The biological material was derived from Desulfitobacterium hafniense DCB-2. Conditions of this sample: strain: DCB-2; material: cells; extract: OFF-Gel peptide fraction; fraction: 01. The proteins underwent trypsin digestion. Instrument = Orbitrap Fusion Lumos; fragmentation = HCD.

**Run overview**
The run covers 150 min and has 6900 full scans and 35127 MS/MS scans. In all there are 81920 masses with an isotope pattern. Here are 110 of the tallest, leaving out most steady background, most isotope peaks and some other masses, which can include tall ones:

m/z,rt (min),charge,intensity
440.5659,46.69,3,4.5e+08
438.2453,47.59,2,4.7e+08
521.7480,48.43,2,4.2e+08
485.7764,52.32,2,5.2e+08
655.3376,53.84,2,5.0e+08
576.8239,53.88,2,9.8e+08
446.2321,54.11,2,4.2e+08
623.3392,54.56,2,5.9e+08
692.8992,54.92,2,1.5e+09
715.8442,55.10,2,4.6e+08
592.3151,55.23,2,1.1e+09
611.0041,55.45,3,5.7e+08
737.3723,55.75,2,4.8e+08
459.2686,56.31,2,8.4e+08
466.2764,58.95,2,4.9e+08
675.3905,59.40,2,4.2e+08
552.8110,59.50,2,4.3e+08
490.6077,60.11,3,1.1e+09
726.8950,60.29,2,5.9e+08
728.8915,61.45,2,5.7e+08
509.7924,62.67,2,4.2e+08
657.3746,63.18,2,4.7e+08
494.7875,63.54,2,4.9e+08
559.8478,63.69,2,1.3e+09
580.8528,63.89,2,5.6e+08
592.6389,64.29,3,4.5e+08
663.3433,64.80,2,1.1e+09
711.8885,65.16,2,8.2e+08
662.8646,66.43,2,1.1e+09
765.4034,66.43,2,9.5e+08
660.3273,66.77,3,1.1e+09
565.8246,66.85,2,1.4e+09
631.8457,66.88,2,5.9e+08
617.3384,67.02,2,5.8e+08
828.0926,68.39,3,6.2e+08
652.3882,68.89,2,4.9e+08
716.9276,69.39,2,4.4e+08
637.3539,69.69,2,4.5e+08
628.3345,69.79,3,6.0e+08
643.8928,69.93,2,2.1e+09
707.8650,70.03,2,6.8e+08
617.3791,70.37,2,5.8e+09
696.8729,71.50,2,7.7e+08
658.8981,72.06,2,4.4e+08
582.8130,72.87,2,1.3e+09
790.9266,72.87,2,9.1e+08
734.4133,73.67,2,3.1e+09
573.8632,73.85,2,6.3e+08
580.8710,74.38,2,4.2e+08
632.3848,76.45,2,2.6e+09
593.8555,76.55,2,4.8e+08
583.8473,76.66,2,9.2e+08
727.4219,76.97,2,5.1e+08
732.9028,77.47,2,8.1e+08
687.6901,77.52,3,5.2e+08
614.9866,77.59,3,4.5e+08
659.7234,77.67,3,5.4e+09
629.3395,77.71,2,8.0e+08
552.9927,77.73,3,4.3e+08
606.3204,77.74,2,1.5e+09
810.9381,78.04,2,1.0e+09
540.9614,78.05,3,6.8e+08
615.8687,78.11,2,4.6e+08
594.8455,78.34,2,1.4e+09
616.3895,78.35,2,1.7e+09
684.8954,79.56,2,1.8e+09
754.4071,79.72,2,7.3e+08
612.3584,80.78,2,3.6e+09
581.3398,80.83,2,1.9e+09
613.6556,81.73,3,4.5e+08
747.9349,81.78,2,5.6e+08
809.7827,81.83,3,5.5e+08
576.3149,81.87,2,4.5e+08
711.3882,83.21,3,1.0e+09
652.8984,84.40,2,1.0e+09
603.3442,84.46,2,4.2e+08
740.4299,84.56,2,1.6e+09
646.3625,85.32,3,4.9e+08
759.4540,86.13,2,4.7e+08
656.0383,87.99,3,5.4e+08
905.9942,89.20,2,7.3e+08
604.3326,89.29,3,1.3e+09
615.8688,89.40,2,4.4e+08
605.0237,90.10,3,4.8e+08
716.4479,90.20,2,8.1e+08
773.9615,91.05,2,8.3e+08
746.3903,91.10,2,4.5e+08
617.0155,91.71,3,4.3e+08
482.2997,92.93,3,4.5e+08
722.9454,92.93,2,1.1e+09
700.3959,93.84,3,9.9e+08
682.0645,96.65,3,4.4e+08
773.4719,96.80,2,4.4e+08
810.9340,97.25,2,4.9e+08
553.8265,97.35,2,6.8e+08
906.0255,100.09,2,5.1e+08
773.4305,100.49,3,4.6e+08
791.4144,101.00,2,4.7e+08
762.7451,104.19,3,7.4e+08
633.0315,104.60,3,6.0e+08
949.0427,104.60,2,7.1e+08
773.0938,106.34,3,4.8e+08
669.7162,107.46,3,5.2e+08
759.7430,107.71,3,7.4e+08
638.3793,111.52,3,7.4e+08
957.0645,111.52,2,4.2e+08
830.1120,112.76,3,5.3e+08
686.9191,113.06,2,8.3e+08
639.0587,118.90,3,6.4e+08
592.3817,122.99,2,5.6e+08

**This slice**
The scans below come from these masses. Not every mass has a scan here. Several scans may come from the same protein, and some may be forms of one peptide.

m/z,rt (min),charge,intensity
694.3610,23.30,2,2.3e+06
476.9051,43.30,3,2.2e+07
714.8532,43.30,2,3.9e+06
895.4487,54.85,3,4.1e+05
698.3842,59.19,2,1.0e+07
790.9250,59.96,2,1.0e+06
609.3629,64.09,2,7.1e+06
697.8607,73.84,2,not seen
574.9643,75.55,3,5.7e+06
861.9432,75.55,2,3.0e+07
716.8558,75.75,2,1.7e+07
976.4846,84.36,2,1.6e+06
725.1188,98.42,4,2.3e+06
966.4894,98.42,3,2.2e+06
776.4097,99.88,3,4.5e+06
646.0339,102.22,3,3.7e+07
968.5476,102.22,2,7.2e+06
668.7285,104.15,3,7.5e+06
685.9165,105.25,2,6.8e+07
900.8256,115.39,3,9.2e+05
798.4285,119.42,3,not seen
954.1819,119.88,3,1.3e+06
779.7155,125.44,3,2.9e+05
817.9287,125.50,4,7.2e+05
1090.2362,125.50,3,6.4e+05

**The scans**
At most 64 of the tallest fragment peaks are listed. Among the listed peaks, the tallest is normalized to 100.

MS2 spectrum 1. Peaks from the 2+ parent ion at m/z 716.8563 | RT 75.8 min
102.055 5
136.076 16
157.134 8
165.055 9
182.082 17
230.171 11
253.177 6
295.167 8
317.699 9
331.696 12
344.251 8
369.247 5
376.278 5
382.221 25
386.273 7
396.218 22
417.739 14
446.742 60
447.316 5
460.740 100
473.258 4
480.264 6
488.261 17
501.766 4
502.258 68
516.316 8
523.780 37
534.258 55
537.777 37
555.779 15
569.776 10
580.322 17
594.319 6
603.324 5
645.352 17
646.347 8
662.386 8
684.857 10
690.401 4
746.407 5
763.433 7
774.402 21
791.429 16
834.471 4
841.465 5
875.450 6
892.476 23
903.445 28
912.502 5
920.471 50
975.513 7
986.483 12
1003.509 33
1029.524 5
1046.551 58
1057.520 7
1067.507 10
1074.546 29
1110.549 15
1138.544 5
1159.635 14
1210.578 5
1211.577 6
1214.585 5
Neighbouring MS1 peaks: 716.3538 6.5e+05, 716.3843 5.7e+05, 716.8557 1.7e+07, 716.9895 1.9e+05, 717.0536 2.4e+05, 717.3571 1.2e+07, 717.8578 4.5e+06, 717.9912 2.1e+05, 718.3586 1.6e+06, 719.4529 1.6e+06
Ions assigned:
182.082	y1 +Y
295.167	y2 +L
386.273	b1 +[+229.1629]-R
662.386	b3 +FE
791.429	b4 +E
396.218	b4++
920.471	b5 +E
460.740	b5++
1067.507	b6 +M[+15.9949]
534.258	b6++
1138.544	b7 +A
569.776	b7++
516.316	b2-NH3
645.352	b3-NH3
774.402	b4-NH3
903.445	b5-NH3
1003.509	b6-CH4SO
1074.546	b7-CH4SO
763.433	a4
892.476	a5
1110.549	a7
684.857	precursor-CH4SO++
102.055	imm(E)
136.076	imm(Y)
230.171	whole tag
Candidate sequences:
- [+229.1629]-RFEEEM[+15.9949]ALY: 0.99
Source protein: Glutamine--scyllo-inositol transaminase (Dhaf_4493, B8FWJ6)

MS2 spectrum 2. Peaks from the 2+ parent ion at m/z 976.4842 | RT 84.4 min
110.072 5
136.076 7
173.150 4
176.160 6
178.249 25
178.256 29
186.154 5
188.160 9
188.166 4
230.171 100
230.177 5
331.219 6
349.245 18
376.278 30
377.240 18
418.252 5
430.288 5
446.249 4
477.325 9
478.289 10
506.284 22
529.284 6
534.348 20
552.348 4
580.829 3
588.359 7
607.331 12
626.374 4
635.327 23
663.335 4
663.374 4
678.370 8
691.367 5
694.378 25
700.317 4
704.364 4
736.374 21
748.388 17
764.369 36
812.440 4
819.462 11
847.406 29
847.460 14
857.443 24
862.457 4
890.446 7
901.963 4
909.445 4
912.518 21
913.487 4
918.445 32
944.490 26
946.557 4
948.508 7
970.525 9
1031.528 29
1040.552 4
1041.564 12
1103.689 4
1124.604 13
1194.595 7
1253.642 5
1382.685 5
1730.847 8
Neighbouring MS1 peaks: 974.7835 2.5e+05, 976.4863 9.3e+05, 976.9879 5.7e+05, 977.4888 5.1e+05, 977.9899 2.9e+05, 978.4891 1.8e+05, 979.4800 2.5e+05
Ions assigned:
376.278	y1 +K[+229.1629]
477.325	y2 +T
534.348	y3 +G
694.378	y4 +C[+57.0215]
857.443	y5 +Y
970.525	y6 +L
1041.564	y7 +A
377.240	b1 +[+229.1629]-F
506.284	b2 +E
635.327	b3 +E
764.369	b4 +E
1124.604	y8-CH4SO
1253.642	y9-CH4SO
1382.685	y10-CH4SO
847.406	b5-CH4SO
918.445	b6-CH4SO
1031.528	b7-CH4SO
1194.595	b8-CH4SO
349.245	a1
478.289	a2
607.331	a3
736.374	a4
944.490	precursor-CH4SO++
136.076	imm(Y)
230.171	whole tag
Candidate sequences:
- [+229.1629]-FEEEM[+15.9949]ALYC[+57.0215]GTK[+229.1629]: 0.99
Source protein: Glutamine--scyllo-inositol transaminase (Dhaf_4493, B8FWJ6)

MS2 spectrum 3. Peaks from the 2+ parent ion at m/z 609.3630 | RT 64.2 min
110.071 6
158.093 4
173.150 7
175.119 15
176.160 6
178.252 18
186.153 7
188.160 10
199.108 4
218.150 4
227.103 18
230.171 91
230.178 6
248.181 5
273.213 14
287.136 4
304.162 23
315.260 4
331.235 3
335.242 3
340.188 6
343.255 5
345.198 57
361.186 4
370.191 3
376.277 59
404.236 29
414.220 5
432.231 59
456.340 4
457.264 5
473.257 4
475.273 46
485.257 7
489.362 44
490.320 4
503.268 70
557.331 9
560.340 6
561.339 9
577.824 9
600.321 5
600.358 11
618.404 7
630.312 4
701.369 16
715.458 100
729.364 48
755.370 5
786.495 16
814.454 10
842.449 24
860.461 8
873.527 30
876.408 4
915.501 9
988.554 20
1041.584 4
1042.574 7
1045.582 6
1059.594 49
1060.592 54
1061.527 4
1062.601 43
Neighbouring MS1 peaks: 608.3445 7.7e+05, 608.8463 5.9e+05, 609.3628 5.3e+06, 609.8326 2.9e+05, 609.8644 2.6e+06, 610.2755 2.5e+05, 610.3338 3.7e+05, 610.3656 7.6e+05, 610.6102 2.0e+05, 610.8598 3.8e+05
Ions assigned:
376.277	y1 +K[+229.1629]
489.362	y2 +I
618.404	y3 +E
715.458	y4 +P
786.495	y5 +A
873.527	y6 +S
345.198	b1 +[+229.1629]-D
432.231	b2 +S
503.268	b3 +A
600.321	b4 +P
729.364	b5 +E
842.449	b6 +I
414.220	b2-H2O
485.257	b3-H2O
404.236	a2
475.273	a3
701.369	a5
814.454	a6
600.358	precursor-H2O++
199.108	internal PE-CO
227.103	internal PE
340.188	internal PEI
230.171	whole tag
Candidate sequences:
- [+229.1629]-DSAPEIK[+229.1629]: 0.99
Source protein: PF06940 domain protein (Dhaf_2589, B8FVA7)

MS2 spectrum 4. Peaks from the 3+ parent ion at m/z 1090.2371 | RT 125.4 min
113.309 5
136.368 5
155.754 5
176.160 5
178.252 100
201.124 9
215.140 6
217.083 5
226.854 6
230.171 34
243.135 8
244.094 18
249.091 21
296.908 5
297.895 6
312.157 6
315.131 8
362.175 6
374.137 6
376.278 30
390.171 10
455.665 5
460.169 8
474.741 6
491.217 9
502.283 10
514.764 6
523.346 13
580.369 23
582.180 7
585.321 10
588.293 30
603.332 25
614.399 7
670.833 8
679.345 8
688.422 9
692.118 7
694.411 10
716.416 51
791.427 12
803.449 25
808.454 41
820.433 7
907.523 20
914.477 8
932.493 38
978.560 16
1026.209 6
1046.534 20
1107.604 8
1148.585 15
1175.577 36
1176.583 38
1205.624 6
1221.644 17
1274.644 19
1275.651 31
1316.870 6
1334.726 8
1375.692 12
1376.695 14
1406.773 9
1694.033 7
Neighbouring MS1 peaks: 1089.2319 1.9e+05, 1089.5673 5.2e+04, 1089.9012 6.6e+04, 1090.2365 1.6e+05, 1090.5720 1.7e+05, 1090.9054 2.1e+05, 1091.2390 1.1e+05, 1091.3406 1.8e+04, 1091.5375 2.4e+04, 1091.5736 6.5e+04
Ions assigned:
376.278	y1 +K[+229.1629]
523.346	y2 +F
580.369	y3 +G
694.411	y4 +N
808.454	y5 +N
907.523	y6 +V
978.560	y7 +A
1107.604	y8 +E
1221.644	y9 +N
1334.726	y10 +L
502.283	b4
603.332	b5 +T
716.416	b6 +L
803.449	b7 +S
932.493	b8 +E
1046.534	b9 +N
1175.577	b10 +E
1274.644	b11 +V
1375.692	b12 +T
791.427	y5-NH3
585.321	b5-H2O
914.477	b8-H2O
688.422	a6
201.124	internal LS
215.140	internal TL
217.083	internal SE
243.135	internal LE
244.094	internal EN
249.091	internal TM[+15.9949]
315.131	internal NEA
362.175	internal TM[+15.9949]L
390.171	internal M[+15.9949]LE
460.169	internal SENE
491.217	internal TM[+15.9949]LE
230.171	whole tag
1176.583	b10 M+1
1376.695	b12 M+1
Candidate sequences:
- [+229.1629]-GGGTTLSENEVTM[+15.9949]LEVALNEAVNNGFK[+229.1629]: 0.99
Source protein: Putative anti-sigma regulatory factor, serine/threonine protein kinase (Dhaf_4432, B8FVN5)

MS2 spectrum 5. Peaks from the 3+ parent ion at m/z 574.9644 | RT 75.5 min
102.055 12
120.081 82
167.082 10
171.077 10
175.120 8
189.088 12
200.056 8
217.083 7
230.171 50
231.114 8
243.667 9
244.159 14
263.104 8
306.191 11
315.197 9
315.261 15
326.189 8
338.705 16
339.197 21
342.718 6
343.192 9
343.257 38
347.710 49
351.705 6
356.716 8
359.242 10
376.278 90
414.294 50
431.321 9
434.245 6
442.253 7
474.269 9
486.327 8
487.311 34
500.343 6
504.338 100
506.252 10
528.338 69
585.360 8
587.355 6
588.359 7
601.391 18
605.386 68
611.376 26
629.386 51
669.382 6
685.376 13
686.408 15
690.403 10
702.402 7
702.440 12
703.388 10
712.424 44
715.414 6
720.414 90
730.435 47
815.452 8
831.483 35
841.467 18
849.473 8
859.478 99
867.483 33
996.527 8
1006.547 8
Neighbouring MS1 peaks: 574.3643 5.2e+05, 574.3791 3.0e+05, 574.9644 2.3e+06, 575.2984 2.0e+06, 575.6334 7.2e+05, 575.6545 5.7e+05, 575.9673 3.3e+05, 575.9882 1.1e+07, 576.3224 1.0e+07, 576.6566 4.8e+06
Ions assigned:
175.120	y1 +R
359.242	y3 +AL
474.269	y4 +D
587.355	y5 +L
715.414	y6 +Q
506.252	b2 +[+229.1629]-M[+15.9949]E
442.253	b2-CH4SO
669.382	b4-CH4SO
102.055	imm(E)
230.171	whole tag
Candidate sequences:
- [+229.1629]-M[+15.9949]EINQM[+15.9949]QLDALR: 0.75
Source protein: CheC, inhibitor of MCP methylation (Dhaf_4130, B8FTP7), if the peptide is right

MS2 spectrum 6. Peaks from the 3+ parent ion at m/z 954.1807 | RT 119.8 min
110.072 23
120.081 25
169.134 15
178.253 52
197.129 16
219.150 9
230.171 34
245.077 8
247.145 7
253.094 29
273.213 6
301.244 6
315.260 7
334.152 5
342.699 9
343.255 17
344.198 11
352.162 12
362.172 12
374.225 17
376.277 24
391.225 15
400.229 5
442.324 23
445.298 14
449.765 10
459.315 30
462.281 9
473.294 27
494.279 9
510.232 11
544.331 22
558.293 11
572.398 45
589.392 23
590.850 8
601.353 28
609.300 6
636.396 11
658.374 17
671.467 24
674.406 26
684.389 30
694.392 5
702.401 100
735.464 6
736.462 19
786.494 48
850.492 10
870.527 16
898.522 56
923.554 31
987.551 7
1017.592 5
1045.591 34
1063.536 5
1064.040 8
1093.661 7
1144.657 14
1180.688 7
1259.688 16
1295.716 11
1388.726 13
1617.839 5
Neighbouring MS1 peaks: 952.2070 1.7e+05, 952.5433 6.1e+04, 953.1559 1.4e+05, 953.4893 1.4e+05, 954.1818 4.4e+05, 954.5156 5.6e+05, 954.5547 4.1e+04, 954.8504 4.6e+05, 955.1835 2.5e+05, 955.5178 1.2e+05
Ions assigned: none
Candidate sequences: none found

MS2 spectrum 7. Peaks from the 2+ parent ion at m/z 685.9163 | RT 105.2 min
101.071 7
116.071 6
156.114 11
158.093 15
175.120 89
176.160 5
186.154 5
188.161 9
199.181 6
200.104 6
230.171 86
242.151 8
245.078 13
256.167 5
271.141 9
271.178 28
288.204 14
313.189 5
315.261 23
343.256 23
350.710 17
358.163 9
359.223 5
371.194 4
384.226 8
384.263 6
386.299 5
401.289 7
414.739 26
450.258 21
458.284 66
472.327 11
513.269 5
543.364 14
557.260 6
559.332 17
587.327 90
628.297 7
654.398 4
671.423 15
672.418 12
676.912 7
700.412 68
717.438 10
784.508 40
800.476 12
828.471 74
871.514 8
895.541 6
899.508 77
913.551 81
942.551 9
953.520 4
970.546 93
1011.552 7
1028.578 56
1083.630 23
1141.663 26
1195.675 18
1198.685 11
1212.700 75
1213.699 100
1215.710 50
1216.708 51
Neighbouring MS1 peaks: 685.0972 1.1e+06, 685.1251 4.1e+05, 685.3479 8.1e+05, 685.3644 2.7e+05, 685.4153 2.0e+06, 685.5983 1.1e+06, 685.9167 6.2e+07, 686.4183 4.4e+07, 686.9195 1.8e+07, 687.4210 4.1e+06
Ions assigned:
175.120	y1 +R
288.204	y2 +L
401.289	y3 +I
472.327	y4 +A
543.364	y5 +A
671.423	y6 +Q
784.508	y7 +L
913.551	y8 +E
1028.578	y9 +D
343.256	b1 +[+229.1629]-L
458.284	b2 +D
587.327	b3 +E
700.412	b4 +L
828.471	b5 +Q
899.508	b6 +A
970.546	b7 +A
1083.630	b8 +I
158.093	y1-NH3
271.178	y2-NH3
384.263	y3-NH3
654.398	y6-NH3
895.541	y8-H2O
1011.552	y9-NH3
953.520	b7-NH3
315.261	a1
559.332	a3
672.418	a4
800.476	a5
871.514	a6
942.551	a7
676.912	precursor-H2O++
200.104	internal QA
242.151	internal LQ
245.078	internal DE
256.167	internal AAI
271.141	internal QAA
313.189	internal LQA
358.163	internal DEL
371.194	internal ELQ
384.226	internal LQAA
101.071	imm(Q)
230.171	whole tag
Candidate sequences:
- [+229.1629]-LDELQAAILR: 0.99
Source protein: Glutamine--scyllo-inositol transaminase (Dhaf_4493, B8FWJ6)

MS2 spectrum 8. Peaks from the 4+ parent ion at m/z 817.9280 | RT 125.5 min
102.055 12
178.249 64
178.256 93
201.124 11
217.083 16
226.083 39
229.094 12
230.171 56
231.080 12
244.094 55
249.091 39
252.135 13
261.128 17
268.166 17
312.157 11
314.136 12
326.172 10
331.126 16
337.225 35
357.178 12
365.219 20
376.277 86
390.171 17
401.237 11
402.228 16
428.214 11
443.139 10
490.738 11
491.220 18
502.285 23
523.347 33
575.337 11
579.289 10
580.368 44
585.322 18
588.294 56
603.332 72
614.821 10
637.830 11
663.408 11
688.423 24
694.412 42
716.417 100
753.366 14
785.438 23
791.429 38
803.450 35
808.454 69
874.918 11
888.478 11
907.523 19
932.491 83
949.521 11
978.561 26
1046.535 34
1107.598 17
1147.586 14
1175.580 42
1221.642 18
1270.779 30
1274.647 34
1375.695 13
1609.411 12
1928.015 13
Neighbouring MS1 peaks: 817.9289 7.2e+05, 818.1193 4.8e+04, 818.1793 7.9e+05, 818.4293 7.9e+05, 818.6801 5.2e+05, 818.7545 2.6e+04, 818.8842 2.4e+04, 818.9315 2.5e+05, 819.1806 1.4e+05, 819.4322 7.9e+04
Same neutral mass as scan 4, in a different charge state and at about the same time. Recurring here: that scan's y2, y3, y4, y5, y6, y7, y8 and y9.
Ions assigned:
376.277	y1 +K[+229.1629]
523.347	y2 +F
580.368	y3 +G
694.412	y4 +N
808.454	y5 +N
907.523	y6 +V
978.561	y7 +A
1107.598	y8 +E
1221.642	y9 +N
401.237	b3 +[+229.1629]-GGG
502.285	b4 +T
603.332	b5 +T
716.417	b6 +L
803.450	b7 +S
932.491	b8 +E
1046.535	b9 +N
1175.580	b10 +E
1274.647	b11 +V
1375.695	b12 +T
791.429	y5-NH3
585.322	b5-H2O
785.438	b7-H2O
575.337	a5
688.423	a6
1147.586	a10
201.124	internal LS
217.083	internal SE
226.083	internal EN-H2O
229.094	internal NN
231.080	internal TM[+15.9949]-H2O
244.094	internal EN
249.091	internal TM[+15.9949]
261.128	internal M[+15.9949]L
331.126	internal SEN
357.178	internal LNE
390.171	internal M[+15.9949]LE
428.214	internal ALNE
491.220	internal TM[+15.9949]LE
102.055	imm(E)
230.171	whole tag
Candidate sequences:
- [+229.1629]-GGGTTLSENEVTM[+15.9949]LEVALNEAVNNGFK[+229.1629]: 0.99
Source protein: Putative anti-sigma regulatory factor, serine/threonine protein kinase (Dhaf_4432, B8FVN5)

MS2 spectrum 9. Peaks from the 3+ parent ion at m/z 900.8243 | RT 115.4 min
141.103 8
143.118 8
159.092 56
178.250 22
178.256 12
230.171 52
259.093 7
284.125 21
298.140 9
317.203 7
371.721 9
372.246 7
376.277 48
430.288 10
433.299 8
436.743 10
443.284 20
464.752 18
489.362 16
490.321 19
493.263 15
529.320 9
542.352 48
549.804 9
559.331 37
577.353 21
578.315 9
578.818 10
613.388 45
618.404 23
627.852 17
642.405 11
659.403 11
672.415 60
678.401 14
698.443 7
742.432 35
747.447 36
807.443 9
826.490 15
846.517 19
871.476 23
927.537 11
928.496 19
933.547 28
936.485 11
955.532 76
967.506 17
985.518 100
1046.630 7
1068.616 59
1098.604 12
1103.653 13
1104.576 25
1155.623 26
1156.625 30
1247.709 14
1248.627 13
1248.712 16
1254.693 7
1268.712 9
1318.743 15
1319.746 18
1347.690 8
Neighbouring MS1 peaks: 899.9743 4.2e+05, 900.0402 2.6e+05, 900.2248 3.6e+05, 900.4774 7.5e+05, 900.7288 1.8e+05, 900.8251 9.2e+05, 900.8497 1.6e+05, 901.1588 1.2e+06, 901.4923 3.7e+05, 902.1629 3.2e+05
Ions assigned:
376.277	y1 +K[+229.1629]
433.299	y2 +G
490.321	y3 +G
577.353	y4 +S
678.401	y5 +T
807.443	y6 +E
936.485	y7 +E
1104.576	y9 +PA
1248.627	y11 +GS
1347.690	y12 +V
317.203	b1 +[+229.1629]-S
430.288	b2 +L
559.331	b3 +E
672.415	b4 +L
826.490	b6 +PG
955.532	b7 +E
1068.616	b8 +I
1254.693	b9 +W
927.537	a7
284.125	internal PGE
298.140	internal PAE
159.092	imm(W)
230.171	whole tag
Candidate sequences:
- [+229.1629]-SLELPGEIWVVGSPAEETSGGK[+229.1629]: 0.99
Source protein: Peptidase M20 domain-containing protein 2 (Dhaf_0758, B8FW36)

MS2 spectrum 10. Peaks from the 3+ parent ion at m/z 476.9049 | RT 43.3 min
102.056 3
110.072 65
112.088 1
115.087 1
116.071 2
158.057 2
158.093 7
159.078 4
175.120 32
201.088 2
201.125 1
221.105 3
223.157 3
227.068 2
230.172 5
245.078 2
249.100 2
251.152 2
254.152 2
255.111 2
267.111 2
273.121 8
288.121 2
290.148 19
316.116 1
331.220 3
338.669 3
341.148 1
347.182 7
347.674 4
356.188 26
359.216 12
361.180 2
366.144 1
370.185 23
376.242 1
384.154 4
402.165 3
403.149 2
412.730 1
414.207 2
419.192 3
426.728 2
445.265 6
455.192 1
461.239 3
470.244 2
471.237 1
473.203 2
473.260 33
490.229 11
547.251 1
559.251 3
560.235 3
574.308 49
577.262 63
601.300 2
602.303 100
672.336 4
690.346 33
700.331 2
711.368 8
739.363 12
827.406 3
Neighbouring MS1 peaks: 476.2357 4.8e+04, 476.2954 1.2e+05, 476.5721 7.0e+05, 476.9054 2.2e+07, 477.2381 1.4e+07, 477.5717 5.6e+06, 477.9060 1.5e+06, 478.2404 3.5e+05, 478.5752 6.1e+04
Ions assigned:
175.120	y1 +R
290.148	y2 +D
419.192	y3 +E
490.229	y4 +A
577.262	y5 +S
690.346	y6 +L
827.406	y7 +H
414.207	y7++
359.216	b1 +[+229.1629]-E
473.260	b2 +N
602.303	b3 +E
739.363	b4 +H
370.185	b4++
426.728	b5++ +L
470.244	b6++ +S
158.093	y1-NH3
273.121	y2-NH3
402.165	y3-NH3
473.203	y4-NH3
559.251	y5-H2O
560.235	y5-NH3
672.336	y6-H2O
361.180	b4-H2O++
461.239	b6-H2O++
331.220	a1
445.265	a2
574.308	a3
711.368	a4
159.078	internal SA
201.088	internal AE
201.125	internal LS
223.157	internal HL-CO
227.068	internal ED-H2O
245.078	internal ED
249.100	internal EH-H2O
251.152	internal HL
267.111	internal EH
288.121	internal SAE
316.116	internal AED
403.149	internal SAED
102.056	imm(E)
110.072	imm(H)
112.088	imm(R-NH3)
230.172	whole tag
Candidate sequences:
- [+229.1629]-ENEHLSAEDR: 0.99
Source protein: Methyl-accepting chemotaxis sensory transducer (Dhaf_4430, B8FVN3)

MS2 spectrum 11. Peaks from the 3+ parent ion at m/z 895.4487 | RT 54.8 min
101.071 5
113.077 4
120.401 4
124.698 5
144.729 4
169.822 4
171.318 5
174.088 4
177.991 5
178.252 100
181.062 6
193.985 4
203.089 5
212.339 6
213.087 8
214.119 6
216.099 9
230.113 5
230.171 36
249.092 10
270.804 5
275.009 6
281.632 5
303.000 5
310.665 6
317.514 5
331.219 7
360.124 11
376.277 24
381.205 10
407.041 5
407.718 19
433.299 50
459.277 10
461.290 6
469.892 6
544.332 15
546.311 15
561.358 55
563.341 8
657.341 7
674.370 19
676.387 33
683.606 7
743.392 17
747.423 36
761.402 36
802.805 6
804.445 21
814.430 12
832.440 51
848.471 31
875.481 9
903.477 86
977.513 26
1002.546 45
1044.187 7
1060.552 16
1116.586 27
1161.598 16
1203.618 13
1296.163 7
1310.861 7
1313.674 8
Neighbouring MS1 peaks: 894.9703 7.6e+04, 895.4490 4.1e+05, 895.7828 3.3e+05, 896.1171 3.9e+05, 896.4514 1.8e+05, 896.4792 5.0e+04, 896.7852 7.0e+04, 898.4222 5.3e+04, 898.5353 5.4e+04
Ions assigned:
376.277	y1 +K[+229.1629]
433.299	y2 +G
561.358	y3 +Q
676.387	y4 +D
747.423	y5 +A
848.471	y6 +T
977.513	y7 +E
331.219	b1 +[+229.1629]-T
459.277	b2 +Q
546.311	b3 +S
674.370	b4 +Q
761.402	b5 +S
832.440	b6 +A
903.477	b7 +A
1002.546	b8 +V
1116.586	b9 +N
1203.618	b10 +S
544.332	y3-NH3
1060.552	y8-CH4SO
1161.598	y9-CH4SO
657.341	b4-NH3
743.392	b5-H2O
814.430	b6-H2O
1313.674	b11-H2O
804.445	a6
875.481	a7
214.119	internal VN
216.099	internal QS
230.113	internal QT
249.092	internal TM[+15.9949]
101.071	imm(Q)
230.171	whole tag
Candidate sequences:
- [+229.1629]-TQSQSAAVNSQQTM[+15.9949]ETADQGK[+229.1629]: 0.99
Source protein: Methyl-accepting chemotaxis sensory transducer (Dhaf_4430, B8FVN3)

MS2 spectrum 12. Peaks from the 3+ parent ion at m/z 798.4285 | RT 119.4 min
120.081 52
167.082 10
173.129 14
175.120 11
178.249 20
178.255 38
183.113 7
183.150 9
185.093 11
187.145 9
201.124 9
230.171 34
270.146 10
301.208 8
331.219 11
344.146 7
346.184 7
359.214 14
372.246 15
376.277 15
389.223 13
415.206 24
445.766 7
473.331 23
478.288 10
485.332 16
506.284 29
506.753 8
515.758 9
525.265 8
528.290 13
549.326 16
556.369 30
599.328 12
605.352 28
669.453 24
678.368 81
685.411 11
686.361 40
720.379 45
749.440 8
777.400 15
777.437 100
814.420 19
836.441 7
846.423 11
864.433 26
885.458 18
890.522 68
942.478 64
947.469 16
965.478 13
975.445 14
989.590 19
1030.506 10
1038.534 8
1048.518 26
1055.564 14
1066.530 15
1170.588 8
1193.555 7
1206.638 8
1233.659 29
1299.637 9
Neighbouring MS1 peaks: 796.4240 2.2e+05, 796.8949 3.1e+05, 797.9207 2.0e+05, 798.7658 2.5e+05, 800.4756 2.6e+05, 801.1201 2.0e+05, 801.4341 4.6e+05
Ions assigned:
376.277	y1 +K[+229.1629]
473.331	y2 +P
359.214	b1 +[+229.1629]-E
975.445	b7
1193.555	b9 +FA
331.219	a1
120.081	imm(F)
230.171	whole tag
Candidate sequences:
- [+229.1629]-EC[+57.0215]QEAGAFALVLEC[+57.0215]IPK[+229.1629]: 0.45
Source protein: 3-methyl-2-oxobutanoate hydroxymethyltransferase (panB, B8G1S3), if the peptide is right

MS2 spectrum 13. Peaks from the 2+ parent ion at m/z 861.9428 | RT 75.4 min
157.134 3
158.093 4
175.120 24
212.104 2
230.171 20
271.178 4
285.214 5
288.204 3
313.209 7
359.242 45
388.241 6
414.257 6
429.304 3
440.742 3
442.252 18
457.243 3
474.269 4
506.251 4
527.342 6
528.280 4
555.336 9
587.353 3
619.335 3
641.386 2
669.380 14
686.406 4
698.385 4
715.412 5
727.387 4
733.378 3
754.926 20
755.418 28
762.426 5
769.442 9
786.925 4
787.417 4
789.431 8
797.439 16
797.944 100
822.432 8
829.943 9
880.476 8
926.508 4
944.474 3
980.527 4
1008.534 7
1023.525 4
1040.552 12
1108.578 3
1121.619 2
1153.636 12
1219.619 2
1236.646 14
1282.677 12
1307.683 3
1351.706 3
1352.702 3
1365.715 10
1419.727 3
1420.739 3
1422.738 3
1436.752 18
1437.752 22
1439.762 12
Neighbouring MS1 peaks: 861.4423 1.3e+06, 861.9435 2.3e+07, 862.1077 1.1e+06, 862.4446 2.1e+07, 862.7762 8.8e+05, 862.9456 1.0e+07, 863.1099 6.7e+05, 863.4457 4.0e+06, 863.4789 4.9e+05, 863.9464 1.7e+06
Ions assigned:
175.120	y1 +R
288.204	y2 +L
359.242	y3 +A
474.269	y4 +D
587.353	y5 +L
715.412	y6 +Q
506.251	b2 +[+229.1629]-M[+15.9949]E
619.335	b3 +I
733.378	b4 +N
158.093	y1-NH3
271.178	y2-NH3
457.243	y4-NH3
698.385	y6-NH3
926.508	y8-CH4SO
1040.552	y9-CH4SO
1153.636	y10-CH4SO
1282.677	y11-CH4SO
442.252	b2-CH4SO
555.336	b3-CH4SO
669.380	b4-CH4SO
797.439	b5-CH4SO
944.474	b6-CH4SO
829.943	precursor-CH4SO++
230.171	whole tag
Candidate sequences:
- [+229.1629]-M[+15.9949]EINQM[+15.9949]QLDALR: 0.99
Source protein: CheC, inhibitor of MCP methylation (Dhaf_4130, B8FTP7)

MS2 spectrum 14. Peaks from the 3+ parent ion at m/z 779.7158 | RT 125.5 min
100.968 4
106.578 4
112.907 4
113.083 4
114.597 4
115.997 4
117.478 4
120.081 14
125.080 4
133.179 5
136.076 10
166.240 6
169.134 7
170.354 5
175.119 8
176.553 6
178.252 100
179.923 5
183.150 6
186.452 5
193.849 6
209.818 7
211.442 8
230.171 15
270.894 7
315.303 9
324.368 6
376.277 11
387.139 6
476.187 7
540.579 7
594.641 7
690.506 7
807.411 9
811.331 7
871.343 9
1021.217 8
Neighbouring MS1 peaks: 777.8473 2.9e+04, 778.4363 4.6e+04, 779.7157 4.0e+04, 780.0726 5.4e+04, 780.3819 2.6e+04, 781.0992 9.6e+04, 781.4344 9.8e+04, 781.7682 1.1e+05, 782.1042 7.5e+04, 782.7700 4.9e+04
Ions assigned: none
Candidate sequences: unknown

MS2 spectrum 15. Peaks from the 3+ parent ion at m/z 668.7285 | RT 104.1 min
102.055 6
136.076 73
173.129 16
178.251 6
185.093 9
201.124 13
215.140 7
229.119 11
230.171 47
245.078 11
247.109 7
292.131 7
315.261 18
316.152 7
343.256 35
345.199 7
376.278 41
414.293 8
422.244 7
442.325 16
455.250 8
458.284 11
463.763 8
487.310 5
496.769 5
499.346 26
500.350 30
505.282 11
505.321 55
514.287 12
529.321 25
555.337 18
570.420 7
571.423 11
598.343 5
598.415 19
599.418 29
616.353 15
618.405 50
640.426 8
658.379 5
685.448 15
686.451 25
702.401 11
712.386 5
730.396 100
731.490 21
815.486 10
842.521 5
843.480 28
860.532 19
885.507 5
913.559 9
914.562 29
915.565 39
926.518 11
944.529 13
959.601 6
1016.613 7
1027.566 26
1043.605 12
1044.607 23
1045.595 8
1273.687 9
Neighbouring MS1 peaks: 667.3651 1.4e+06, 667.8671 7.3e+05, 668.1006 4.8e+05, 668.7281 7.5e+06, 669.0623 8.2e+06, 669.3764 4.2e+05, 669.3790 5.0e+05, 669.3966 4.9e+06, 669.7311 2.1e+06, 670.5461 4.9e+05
Ions assigned:
376.278	y1 +K[+229.1629]
505.321	y2 +E
618.405	y3 +L
731.490	y4 +I
860.532	y5 +E
959.601	y6 +V
343.256	b1 +[+229.1629]-L
414.293	b2 +A
529.321	b3 +D
616.353	b4 +S
730.396	b5 +N
843.480	b6 +L
944.529	b7 +T
1273.687	b10 +TVE
487.310	y2-H2O
842.521	y5-H2O
598.343	b4-H2O
712.386	b5-H2O
926.518	b7-H2O
1027.566	b8-H2O
315.261	a1
702.401	a5
815.486	a6
173.129	internal TV-CO
201.124	internal TV
215.140	internal LT
229.119	internal VE
102.055	imm(E)
230.171	whole tag
Candidate sequences:
- [+229.1629]-LADSNLTTVEILEK[+229.1629]: 0.99
Source protein: Methyl-accepting chemotaxis sensory transducer (Dhaf_4430, B8FVN3)

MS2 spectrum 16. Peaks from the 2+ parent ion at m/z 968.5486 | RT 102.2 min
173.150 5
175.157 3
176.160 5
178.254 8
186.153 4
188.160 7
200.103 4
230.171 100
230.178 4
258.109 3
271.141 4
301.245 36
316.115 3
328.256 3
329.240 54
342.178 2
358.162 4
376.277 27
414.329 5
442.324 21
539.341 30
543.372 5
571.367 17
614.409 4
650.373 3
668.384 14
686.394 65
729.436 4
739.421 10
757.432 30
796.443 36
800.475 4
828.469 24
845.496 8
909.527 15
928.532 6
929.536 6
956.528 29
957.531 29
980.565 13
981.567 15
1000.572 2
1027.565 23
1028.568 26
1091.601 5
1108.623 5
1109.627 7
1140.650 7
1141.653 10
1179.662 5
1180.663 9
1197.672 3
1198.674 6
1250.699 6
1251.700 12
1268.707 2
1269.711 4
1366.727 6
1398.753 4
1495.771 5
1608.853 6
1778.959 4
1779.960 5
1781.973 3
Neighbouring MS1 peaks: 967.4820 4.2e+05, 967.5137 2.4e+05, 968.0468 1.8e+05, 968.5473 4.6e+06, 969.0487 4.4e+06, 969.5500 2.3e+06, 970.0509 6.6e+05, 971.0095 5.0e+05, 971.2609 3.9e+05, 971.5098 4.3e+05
Ions assigned:
376.277	y1 +K[+229.1629]
539.341	y2 +Y
668.384	y3 +E
739.421	y4 +A
796.443	y5 +G
909.527	y6 +I
980.565	y7 +A
1108.623	y8 +Q
1179.662	y9 +A
1250.699	y10 +A
329.240	b1 +[+229.1629]-V
442.324	b2 +I
571.367	b3 +E
686.394	b4 +D
757.432	b5 +A
828.469	b6 +A
956.528	b7 +Q
1027.565	b8 +A
1140.650	b9 +I
1197.672	b10 +G
1268.707	b11 +A
650.373	y3-H2O
1091.601	y8-NH3
301.245	a1
414.329	a2
543.372	a3
729.436	a5
800.475	a6
928.532	a7
200.103	internal AQ
258.109	internal DAA
271.141	internal AAQ
316.115	internal EDA
342.178	internal AAQA
358.162	internal IED
230.171	whole tag
929.536	a7 M+1
957.531	b7 M+1
981.567	y7 M+1
1028.568	b8 M+1
1109.627	y8 M+1
Candidate sequences:
- [+229.1629]-VIEDAAQAIGAEYK[+229.1629]: 0.99
Source protein: Glutamine--scyllo-inositol transaminase (Dhaf_4493, B8FWJ6)

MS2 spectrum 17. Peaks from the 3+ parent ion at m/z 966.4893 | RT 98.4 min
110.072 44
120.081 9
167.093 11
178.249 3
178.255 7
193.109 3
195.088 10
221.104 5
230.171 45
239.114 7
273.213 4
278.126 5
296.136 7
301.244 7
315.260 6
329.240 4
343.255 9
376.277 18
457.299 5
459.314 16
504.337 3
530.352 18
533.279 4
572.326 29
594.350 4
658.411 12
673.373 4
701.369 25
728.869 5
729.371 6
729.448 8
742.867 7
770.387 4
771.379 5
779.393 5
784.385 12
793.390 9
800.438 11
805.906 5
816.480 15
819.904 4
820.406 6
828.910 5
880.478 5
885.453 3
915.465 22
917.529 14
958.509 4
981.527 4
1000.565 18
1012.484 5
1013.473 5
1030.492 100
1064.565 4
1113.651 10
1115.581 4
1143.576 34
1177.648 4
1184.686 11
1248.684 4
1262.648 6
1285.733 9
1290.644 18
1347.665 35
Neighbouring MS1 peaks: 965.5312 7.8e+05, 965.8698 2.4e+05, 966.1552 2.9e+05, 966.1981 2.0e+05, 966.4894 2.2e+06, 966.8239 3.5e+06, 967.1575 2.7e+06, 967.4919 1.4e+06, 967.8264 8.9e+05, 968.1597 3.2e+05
Ions assigned:
376.277	y1 +K[+229.1629]
594.350	y3 +AM[+15.9949]
880.478	y6 +SAQ
981.527	y7 +T
343.255	b1 +[+229.1629]-I
457.299	b2 +N
572.326	b3 +D
701.369	b4 +E
800.438	b5 +V
915.465	b6 +D
1030.492	b7 +D
1143.576	b8 +I
1290.644	b9 +F
1347.665	b10 +G
742.867	b11++ +H
793.390	b12++ +T
828.910	b13++ +A
885.453	b14++ +L
459.314	y2-CH4SO
530.352	y3-CH4SO
658.411	y4-CH4SO
729.448	y5-CH4SO
816.480	y6-CH4SO
917.529	y7-CH4SO
1064.565	y8-CH4SO
1177.648	y9-CH4SO
1248.684	y10-CH4SO
1012.484	b7-H2O
1013.473	b7-NH3
784.385	b12-H2O++
819.904	b13-H2O++
315.260	a1
673.373	a4
1115.581	a8
1262.648	a9
167.093	internal GH-CO
195.088	internal GH
221.104	internal HT-H2O
239.114	internal HT
278.126	internal GHT-H2O
296.136	internal GHT
110.072	imm(H)
120.081	imm(F)
230.171	whole tag
820.406	b13-H2O++ M+1
Candidate sequences:
- [+229.1629]-INDEVDDIFGHTALM[+15.9949]TSAQAM[+15.9949]K[+229.1629]: 0.99
Source protein: Methyl-accepting chemotaxis sensory transducer (Dhaf_4430, B8FVN3)

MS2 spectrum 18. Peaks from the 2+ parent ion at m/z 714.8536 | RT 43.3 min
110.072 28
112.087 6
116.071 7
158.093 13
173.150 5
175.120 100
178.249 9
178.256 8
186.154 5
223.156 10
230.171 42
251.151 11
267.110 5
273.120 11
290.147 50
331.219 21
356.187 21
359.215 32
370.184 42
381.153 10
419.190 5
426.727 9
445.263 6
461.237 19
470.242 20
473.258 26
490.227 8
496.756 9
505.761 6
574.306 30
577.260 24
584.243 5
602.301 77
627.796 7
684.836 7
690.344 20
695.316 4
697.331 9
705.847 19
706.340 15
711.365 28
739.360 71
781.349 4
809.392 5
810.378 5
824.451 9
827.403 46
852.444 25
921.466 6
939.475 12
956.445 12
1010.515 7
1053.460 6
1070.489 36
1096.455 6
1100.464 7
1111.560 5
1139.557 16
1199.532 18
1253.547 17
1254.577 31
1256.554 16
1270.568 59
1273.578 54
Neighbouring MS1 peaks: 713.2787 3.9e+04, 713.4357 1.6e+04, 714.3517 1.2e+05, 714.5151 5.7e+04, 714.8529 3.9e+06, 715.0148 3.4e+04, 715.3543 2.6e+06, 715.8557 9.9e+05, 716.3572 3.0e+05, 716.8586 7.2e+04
Same neutral mass as scan 10, at another charge and at about the same time. The peaks in common include scan 10's b6++, y1, y2, y3, y4, y5, y6 and y7.
Ions assigned:
175.120	y1 +R
290.147	y2 +D
419.190	y3 +E
490.227	y4 +A
577.260	y5 +S
690.344	y6 +L
827.403	y7 +H
956.445	y8 +E
1070.489	y9 +N
359.215	b1 +[+229.1629]-E
473.258	b2 +N
602.301	b3 +E
739.360	b4 +H
852.444	b5 +L
426.727	b5++
939.475	b6 +S
470.242	b6++
1010.515	b7 +A
505.761	b7++
1139.557	b8 +E
1254.577	b9 +D
627.796	b9++
158.093	y1-NH3
273.120	y2-NH3
809.392	y7-H2O
810.378	y7-NH3
1053.460	y9-NH3
921.466	b6-H2O
461.237	b6-H2O++
496.756	b7-H2O++
331.219	a1
445.263	a2
574.306	a3
711.365	a4
824.451	a5
1111.560	a8
705.847	precursor-H2O++
706.340	precursor-NH3++
223.156	internal HL-CO
251.151	internal HL
267.110	internal EH
381.153	internal NEH
110.072	imm(H)
112.087	imm(R-NH3)
230.171	whole tag
Candidate sequences:
- [+229.1629]-ENEHLSAEDR: 0.99
Source protein: Methyl-accepting chemotaxis sensory transducer (Dhaf_4430, B8FVN3)

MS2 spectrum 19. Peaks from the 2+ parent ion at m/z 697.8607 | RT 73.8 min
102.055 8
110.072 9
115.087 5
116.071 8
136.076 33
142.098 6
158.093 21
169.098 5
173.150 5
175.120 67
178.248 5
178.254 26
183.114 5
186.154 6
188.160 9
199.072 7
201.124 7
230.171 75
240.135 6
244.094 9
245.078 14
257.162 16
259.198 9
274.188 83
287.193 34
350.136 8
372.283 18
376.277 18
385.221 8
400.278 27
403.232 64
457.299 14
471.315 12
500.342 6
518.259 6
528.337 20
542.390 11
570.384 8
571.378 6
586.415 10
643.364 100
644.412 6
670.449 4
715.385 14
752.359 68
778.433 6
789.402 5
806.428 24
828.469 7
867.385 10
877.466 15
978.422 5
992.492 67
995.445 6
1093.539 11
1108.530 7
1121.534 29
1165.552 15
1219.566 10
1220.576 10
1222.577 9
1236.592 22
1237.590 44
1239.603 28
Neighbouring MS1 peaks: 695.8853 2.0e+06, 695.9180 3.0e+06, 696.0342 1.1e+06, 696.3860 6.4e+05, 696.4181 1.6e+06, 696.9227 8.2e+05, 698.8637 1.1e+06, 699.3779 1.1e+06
Ions assigned:
175.120	y1 +R
274.188	y2 +V
403.232	y3 +E
518.259	y4 +D
752.359	y6 +YA
867.385	y7 +D
995.445	y8 +Q
1108.530	y9 +L
287.193	b1 +[+229.1629]-G
400.278	b2 +L
528.337	b3 +Q
643.364	b4 +D
806.428	b5 +Y
877.466	b6 +A
992.492	b7 +D
1121.534	b8 +E
158.093	y1-NH3
257.162	y2-NH3
385.221	y3-H2O
978.422	y8-NH3
789.402	b5-NH3
259.198	a1
372.283	a2
500.342	a3
778.433	a5
1093.539	a8
244.094	internal QD
245.078	internal DE
350.136	internal DYA
102.055	imm(E)
136.076	imm(Y)
230.171	whole tag
Candidate sequences:
- [+229.1629]-GLQDYADEVR: 0.99
Source protein: 3-methyl-2-oxobutanoate hydroxymethyltransferase (panB, B8G1S3)

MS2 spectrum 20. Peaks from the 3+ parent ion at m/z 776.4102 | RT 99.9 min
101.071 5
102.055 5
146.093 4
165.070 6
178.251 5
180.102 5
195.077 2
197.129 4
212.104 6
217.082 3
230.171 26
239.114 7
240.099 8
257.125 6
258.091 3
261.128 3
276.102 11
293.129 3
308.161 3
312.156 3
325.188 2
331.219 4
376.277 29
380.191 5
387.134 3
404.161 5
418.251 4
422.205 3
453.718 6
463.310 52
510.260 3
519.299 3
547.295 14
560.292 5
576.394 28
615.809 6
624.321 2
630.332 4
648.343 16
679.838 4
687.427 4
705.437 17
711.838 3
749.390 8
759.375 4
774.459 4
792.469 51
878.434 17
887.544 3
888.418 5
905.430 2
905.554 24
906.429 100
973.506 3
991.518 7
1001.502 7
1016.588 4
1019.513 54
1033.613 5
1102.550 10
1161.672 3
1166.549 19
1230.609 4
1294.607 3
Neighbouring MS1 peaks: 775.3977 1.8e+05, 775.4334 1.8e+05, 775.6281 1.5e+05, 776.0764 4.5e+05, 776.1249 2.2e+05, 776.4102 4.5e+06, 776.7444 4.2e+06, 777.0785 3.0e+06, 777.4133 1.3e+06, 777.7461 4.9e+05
Ions assigned:
376.277	y1 +K[+229.1629]
463.310	y2 +S
576.394	y3 +L
705.437	y4 +E
792.469	y5 +S
905.554	y6 +L
1033.613	y7 +Q
1161.672	y8 +Q
331.219	b1 +[+229.1629]-T
418.251	b2 +S
547.295	b3 +E
648.343	b4 +T
906.429	b6 +EE
1019.513	b7 +L
1166.549	b8 +M[+15.9949]
1294.607	b9 +Q
687.427	y4-H2O
774.459	y5-H2O
887.544	y6-H2O
1016.588	y7-NH3
630.332	b4-H2O
759.375	b5-H2O
888.418	b6-H2O
1001.502	b7-H2O
1102.550	b8-CH4SO
1230.609	b9-CH4SO
519.299	a3
878.434	a6
991.518	a7
217.082	internal SE
257.125	internal QQ
261.128	internal LM[+15.9949]
276.102	internal M[+15.9949]Q
404.161	internal M[+15.9949]QQ
101.071	imm(Q)
102.055	imm(E)
230.171	whole tag
Candidate sequences:
- [+229.1629]-TSETEELM[+15.9949]QQLSELSK[+229.1629]: 0.99
Source protein: Methyl-accepting chemotaxis sensory transducer (Dhaf_4430, B8FVN3)

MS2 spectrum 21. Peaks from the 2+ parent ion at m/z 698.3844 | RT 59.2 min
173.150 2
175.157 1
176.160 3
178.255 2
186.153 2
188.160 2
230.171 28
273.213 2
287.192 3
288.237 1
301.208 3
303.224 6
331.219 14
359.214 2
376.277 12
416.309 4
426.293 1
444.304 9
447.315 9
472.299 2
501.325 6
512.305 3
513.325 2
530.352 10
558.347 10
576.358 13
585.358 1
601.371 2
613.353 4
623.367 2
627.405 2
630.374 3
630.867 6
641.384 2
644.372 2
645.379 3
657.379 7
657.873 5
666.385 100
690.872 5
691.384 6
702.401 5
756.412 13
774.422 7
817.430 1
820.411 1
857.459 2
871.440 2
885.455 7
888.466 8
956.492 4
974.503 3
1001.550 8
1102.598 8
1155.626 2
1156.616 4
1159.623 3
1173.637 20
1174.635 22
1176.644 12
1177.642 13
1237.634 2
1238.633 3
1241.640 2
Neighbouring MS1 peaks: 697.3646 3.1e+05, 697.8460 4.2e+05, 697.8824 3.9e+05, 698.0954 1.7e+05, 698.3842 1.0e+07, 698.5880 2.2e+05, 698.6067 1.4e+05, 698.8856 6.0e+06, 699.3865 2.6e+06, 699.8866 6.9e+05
Ions assigned:
376.277	y1 +K[+229.1629]
447.315	y2 +A
576.358	y3 +E
691.384	y4 +D
331.219	b1 +[+229.1629]-T
444.304	b2 +L
558.347	b3 +N
820.411	b5 +M[+15.9949]D
774.422	y5-CH4SO
888.466	y6-CH4SO
1001.550	y7-CH4SO
426.293	b2-H2O
641.384	b4-CH4SO
756.412	b5-CH4SO
885.455	b6-CH4SO
956.492	b7-CH4SO
303.224	a1
416.309	a2
530.352	a3
666.385	precursor-CH4SO++
230.171	whole tag
Candidate sequences:
- [+229.1629]-TLNM[+15.9949]DEAK[+229.1629]: 0.99
Source protein: Glutamine--scyllo-inositol transaminase (Dhaf_4493, B8FWJ6)

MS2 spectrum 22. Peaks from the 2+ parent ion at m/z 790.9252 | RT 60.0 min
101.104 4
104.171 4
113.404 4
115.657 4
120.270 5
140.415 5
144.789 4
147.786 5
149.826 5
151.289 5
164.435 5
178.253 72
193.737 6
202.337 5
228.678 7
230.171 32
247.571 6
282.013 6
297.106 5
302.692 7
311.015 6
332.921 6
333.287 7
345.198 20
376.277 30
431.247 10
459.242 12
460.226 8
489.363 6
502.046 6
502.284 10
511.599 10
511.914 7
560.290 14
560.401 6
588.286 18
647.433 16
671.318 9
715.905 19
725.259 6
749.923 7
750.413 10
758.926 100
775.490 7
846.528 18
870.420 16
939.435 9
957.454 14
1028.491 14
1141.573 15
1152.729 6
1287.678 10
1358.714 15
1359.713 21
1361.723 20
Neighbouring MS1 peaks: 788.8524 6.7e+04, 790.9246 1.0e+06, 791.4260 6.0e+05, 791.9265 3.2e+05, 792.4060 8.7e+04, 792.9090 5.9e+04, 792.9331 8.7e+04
Ions assigned:
376.277	y1 +K[+229.1629]
489.363	y2 +L
560.401	y3 +A
647.433	y4 +S
775.490	y5 +Q
846.528	y6 +A
345.198	b1 +[+229.1629]-D
459.242	b2 +N
588.286	b3 +E
671.318	b4-CH4SO
870.420	b6-CH4SO
957.454	b7-CH4SO
1028.491	b8-CH4SO
1141.573	b9-CH4SO
431.247	a2
560.290	a3
758.926	precursor-CH4SO++
230.171	whole tag
Candidate sequences:
- [+229.1629]-DNEM[+15.9949]AQSALK[+229.1629]: 0.99
Source protein: CheC, inhibitor of MCP methylation (Dhaf_4130, B8FTP7)

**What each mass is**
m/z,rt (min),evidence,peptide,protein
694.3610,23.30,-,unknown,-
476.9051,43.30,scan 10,[+229.1629]-ENEHLSAEDR,Methyl-accepting chemotaxis sensory transducer (B8FVN3)
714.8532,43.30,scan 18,[+229.1629]-ENEHLSAEDR,Methyl-accepting chemotaxis sensory transducer (B8FVN3)
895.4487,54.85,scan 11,[+229.1629]-TQSQSAAVNSQQTM[+15.9949]ETADQGK[+229.1629],Methyl-accepting chemotaxis sensory transducer (B8FVN3)
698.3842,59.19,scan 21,[+229.1629]-TLNM[+15.9949]DEAK[+229.1629],Glutamine--scyllo-inositol transaminase (B8FWJ6)
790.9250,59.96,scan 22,[+229.1629]-DNEM[+15.9949]AQSALK[+229.1629],"CheC, inhibitor of MCP methylation (B8FTP7)"
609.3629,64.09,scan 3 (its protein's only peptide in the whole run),[+229.1629]-DSAPEIK[+229.1629],PF06940 domain protein (B8FVA7) (rests on one peptide)
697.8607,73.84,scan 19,[+229.1629]-GLQDYADEVR,panB
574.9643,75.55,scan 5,[+229.1629]-M[+15.9949]EINQM[+15.9949]QLDALR (uncertain),"CheC, inhibitor of MCP methylation (B8FTP7), if the peptide is right"
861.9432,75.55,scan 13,[+229.1629]-M[+15.9949]EINQM[+15.9949]QLDALR,"CheC, inhibitor of MCP methylation (B8FTP7)"
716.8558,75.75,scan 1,[+229.1629]-RFEEEM[+15.9949]ALY,Glutamine--scyllo-inositol transaminase (B8FWJ6)
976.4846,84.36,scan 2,[+229.1629]-FEEEM[+15.9949]ALYC[+57.0215]GTK[+229.1629],Glutamine--scyllo-inositol transaminase (B8FWJ6)
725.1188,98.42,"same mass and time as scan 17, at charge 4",[+229.1629]-INDEVDDIFGHTALM[+15.9949]TSAQAM[+15.9949]K[+229.1629],Methyl-accepting chemotaxis sensory transducer (B8FVN3)
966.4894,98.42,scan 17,[+229.1629]-INDEVDDIFGHTALM[+15.9949]TSAQAM[+15.9949]K[+229.1629],Methyl-accepting chemotaxis sensory transducer (B8FVN3)
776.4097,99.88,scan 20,[+229.1629]-TSETEELM[+15.9949]QQLSELSK[+229.1629],Methyl-accepting chemotaxis sensory transducer (B8FVN3)
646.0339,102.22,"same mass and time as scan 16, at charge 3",[+229.1629]-VIEDAAQAIGAEYK[+229.1629],Glutamine--scyllo-inositol transaminase (B8FWJ6)
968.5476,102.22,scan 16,[+229.1629]-VIEDAAQAIGAEYK[+229.1629],Glutamine--scyllo-inositol transaminase (B8FWJ6)
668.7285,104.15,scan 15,[+229.1629]-LADSNLTTVEILEK[+229.1629],Methyl-accepting chemotaxis sensory transducer (B8FVN3)
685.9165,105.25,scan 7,[+229.1629]-LDELQAAILR,Glutamine--scyllo-inositol transaminase (B8FWJ6)
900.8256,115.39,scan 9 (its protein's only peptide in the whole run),[+229.1629]-SLELPGEIWVVGSPAEETSGGK[+229.1629],Peptidase M20 domain-containing protein 2 (B8FW36) (rests on one peptide)
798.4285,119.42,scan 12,[+229.1629]-EC[+57.0215]QEAGAFALVLEC[+57.0215]IPK[+229.1629] (only a guess),"panB, if the peptide is right"
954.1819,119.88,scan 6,unknown,-
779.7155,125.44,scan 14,unknown,-
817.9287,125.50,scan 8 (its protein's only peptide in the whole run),[+229.1629]-GGGTTLSENEVTM[+15.9949]LEVALNEAVNNGFK[+229.1629],"Putative anti-sigma regulatory factor, serine/threonine protein kinase (B8FVN5) (rests on one peptide)"
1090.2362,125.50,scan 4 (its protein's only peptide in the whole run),[+229.1629]-GGGTTLSENEVTM[+15.9949]LEVALNEAVNNGFK[+229.1629],"Putative anti-sigma regulatory factor, serine/threonine protein kinase (B8FVN5) (rests on one peptide)"

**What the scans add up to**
- Scans 1, 2, 7, 16 and 21: 5 peptides of Glutamine--scyllo-inositol transaminase (Dhaf_4493, B8FWJ6). These scans cover residues 40-52, 109-116, 154-167 and 231-240 of its 370 residues.
- Scans 10, 11, 15, 17, 18 and 20: 5 peptides of Methyl-accepting chemotaxis sensory transducer (Dhaf_4430, B8FVN3). These scans cover residues 34-55, 79-88, 278-298, 315-330 and 516-529 of its 641 residues.
- Scans 13 and 22: 2 peptides of CheC, inhibitor of MCP methylation (Dhaf_4130, B8FTP7). These scans cover residues 1-12 and 102-111 of its 198 residues. Scan 5 may belong here too.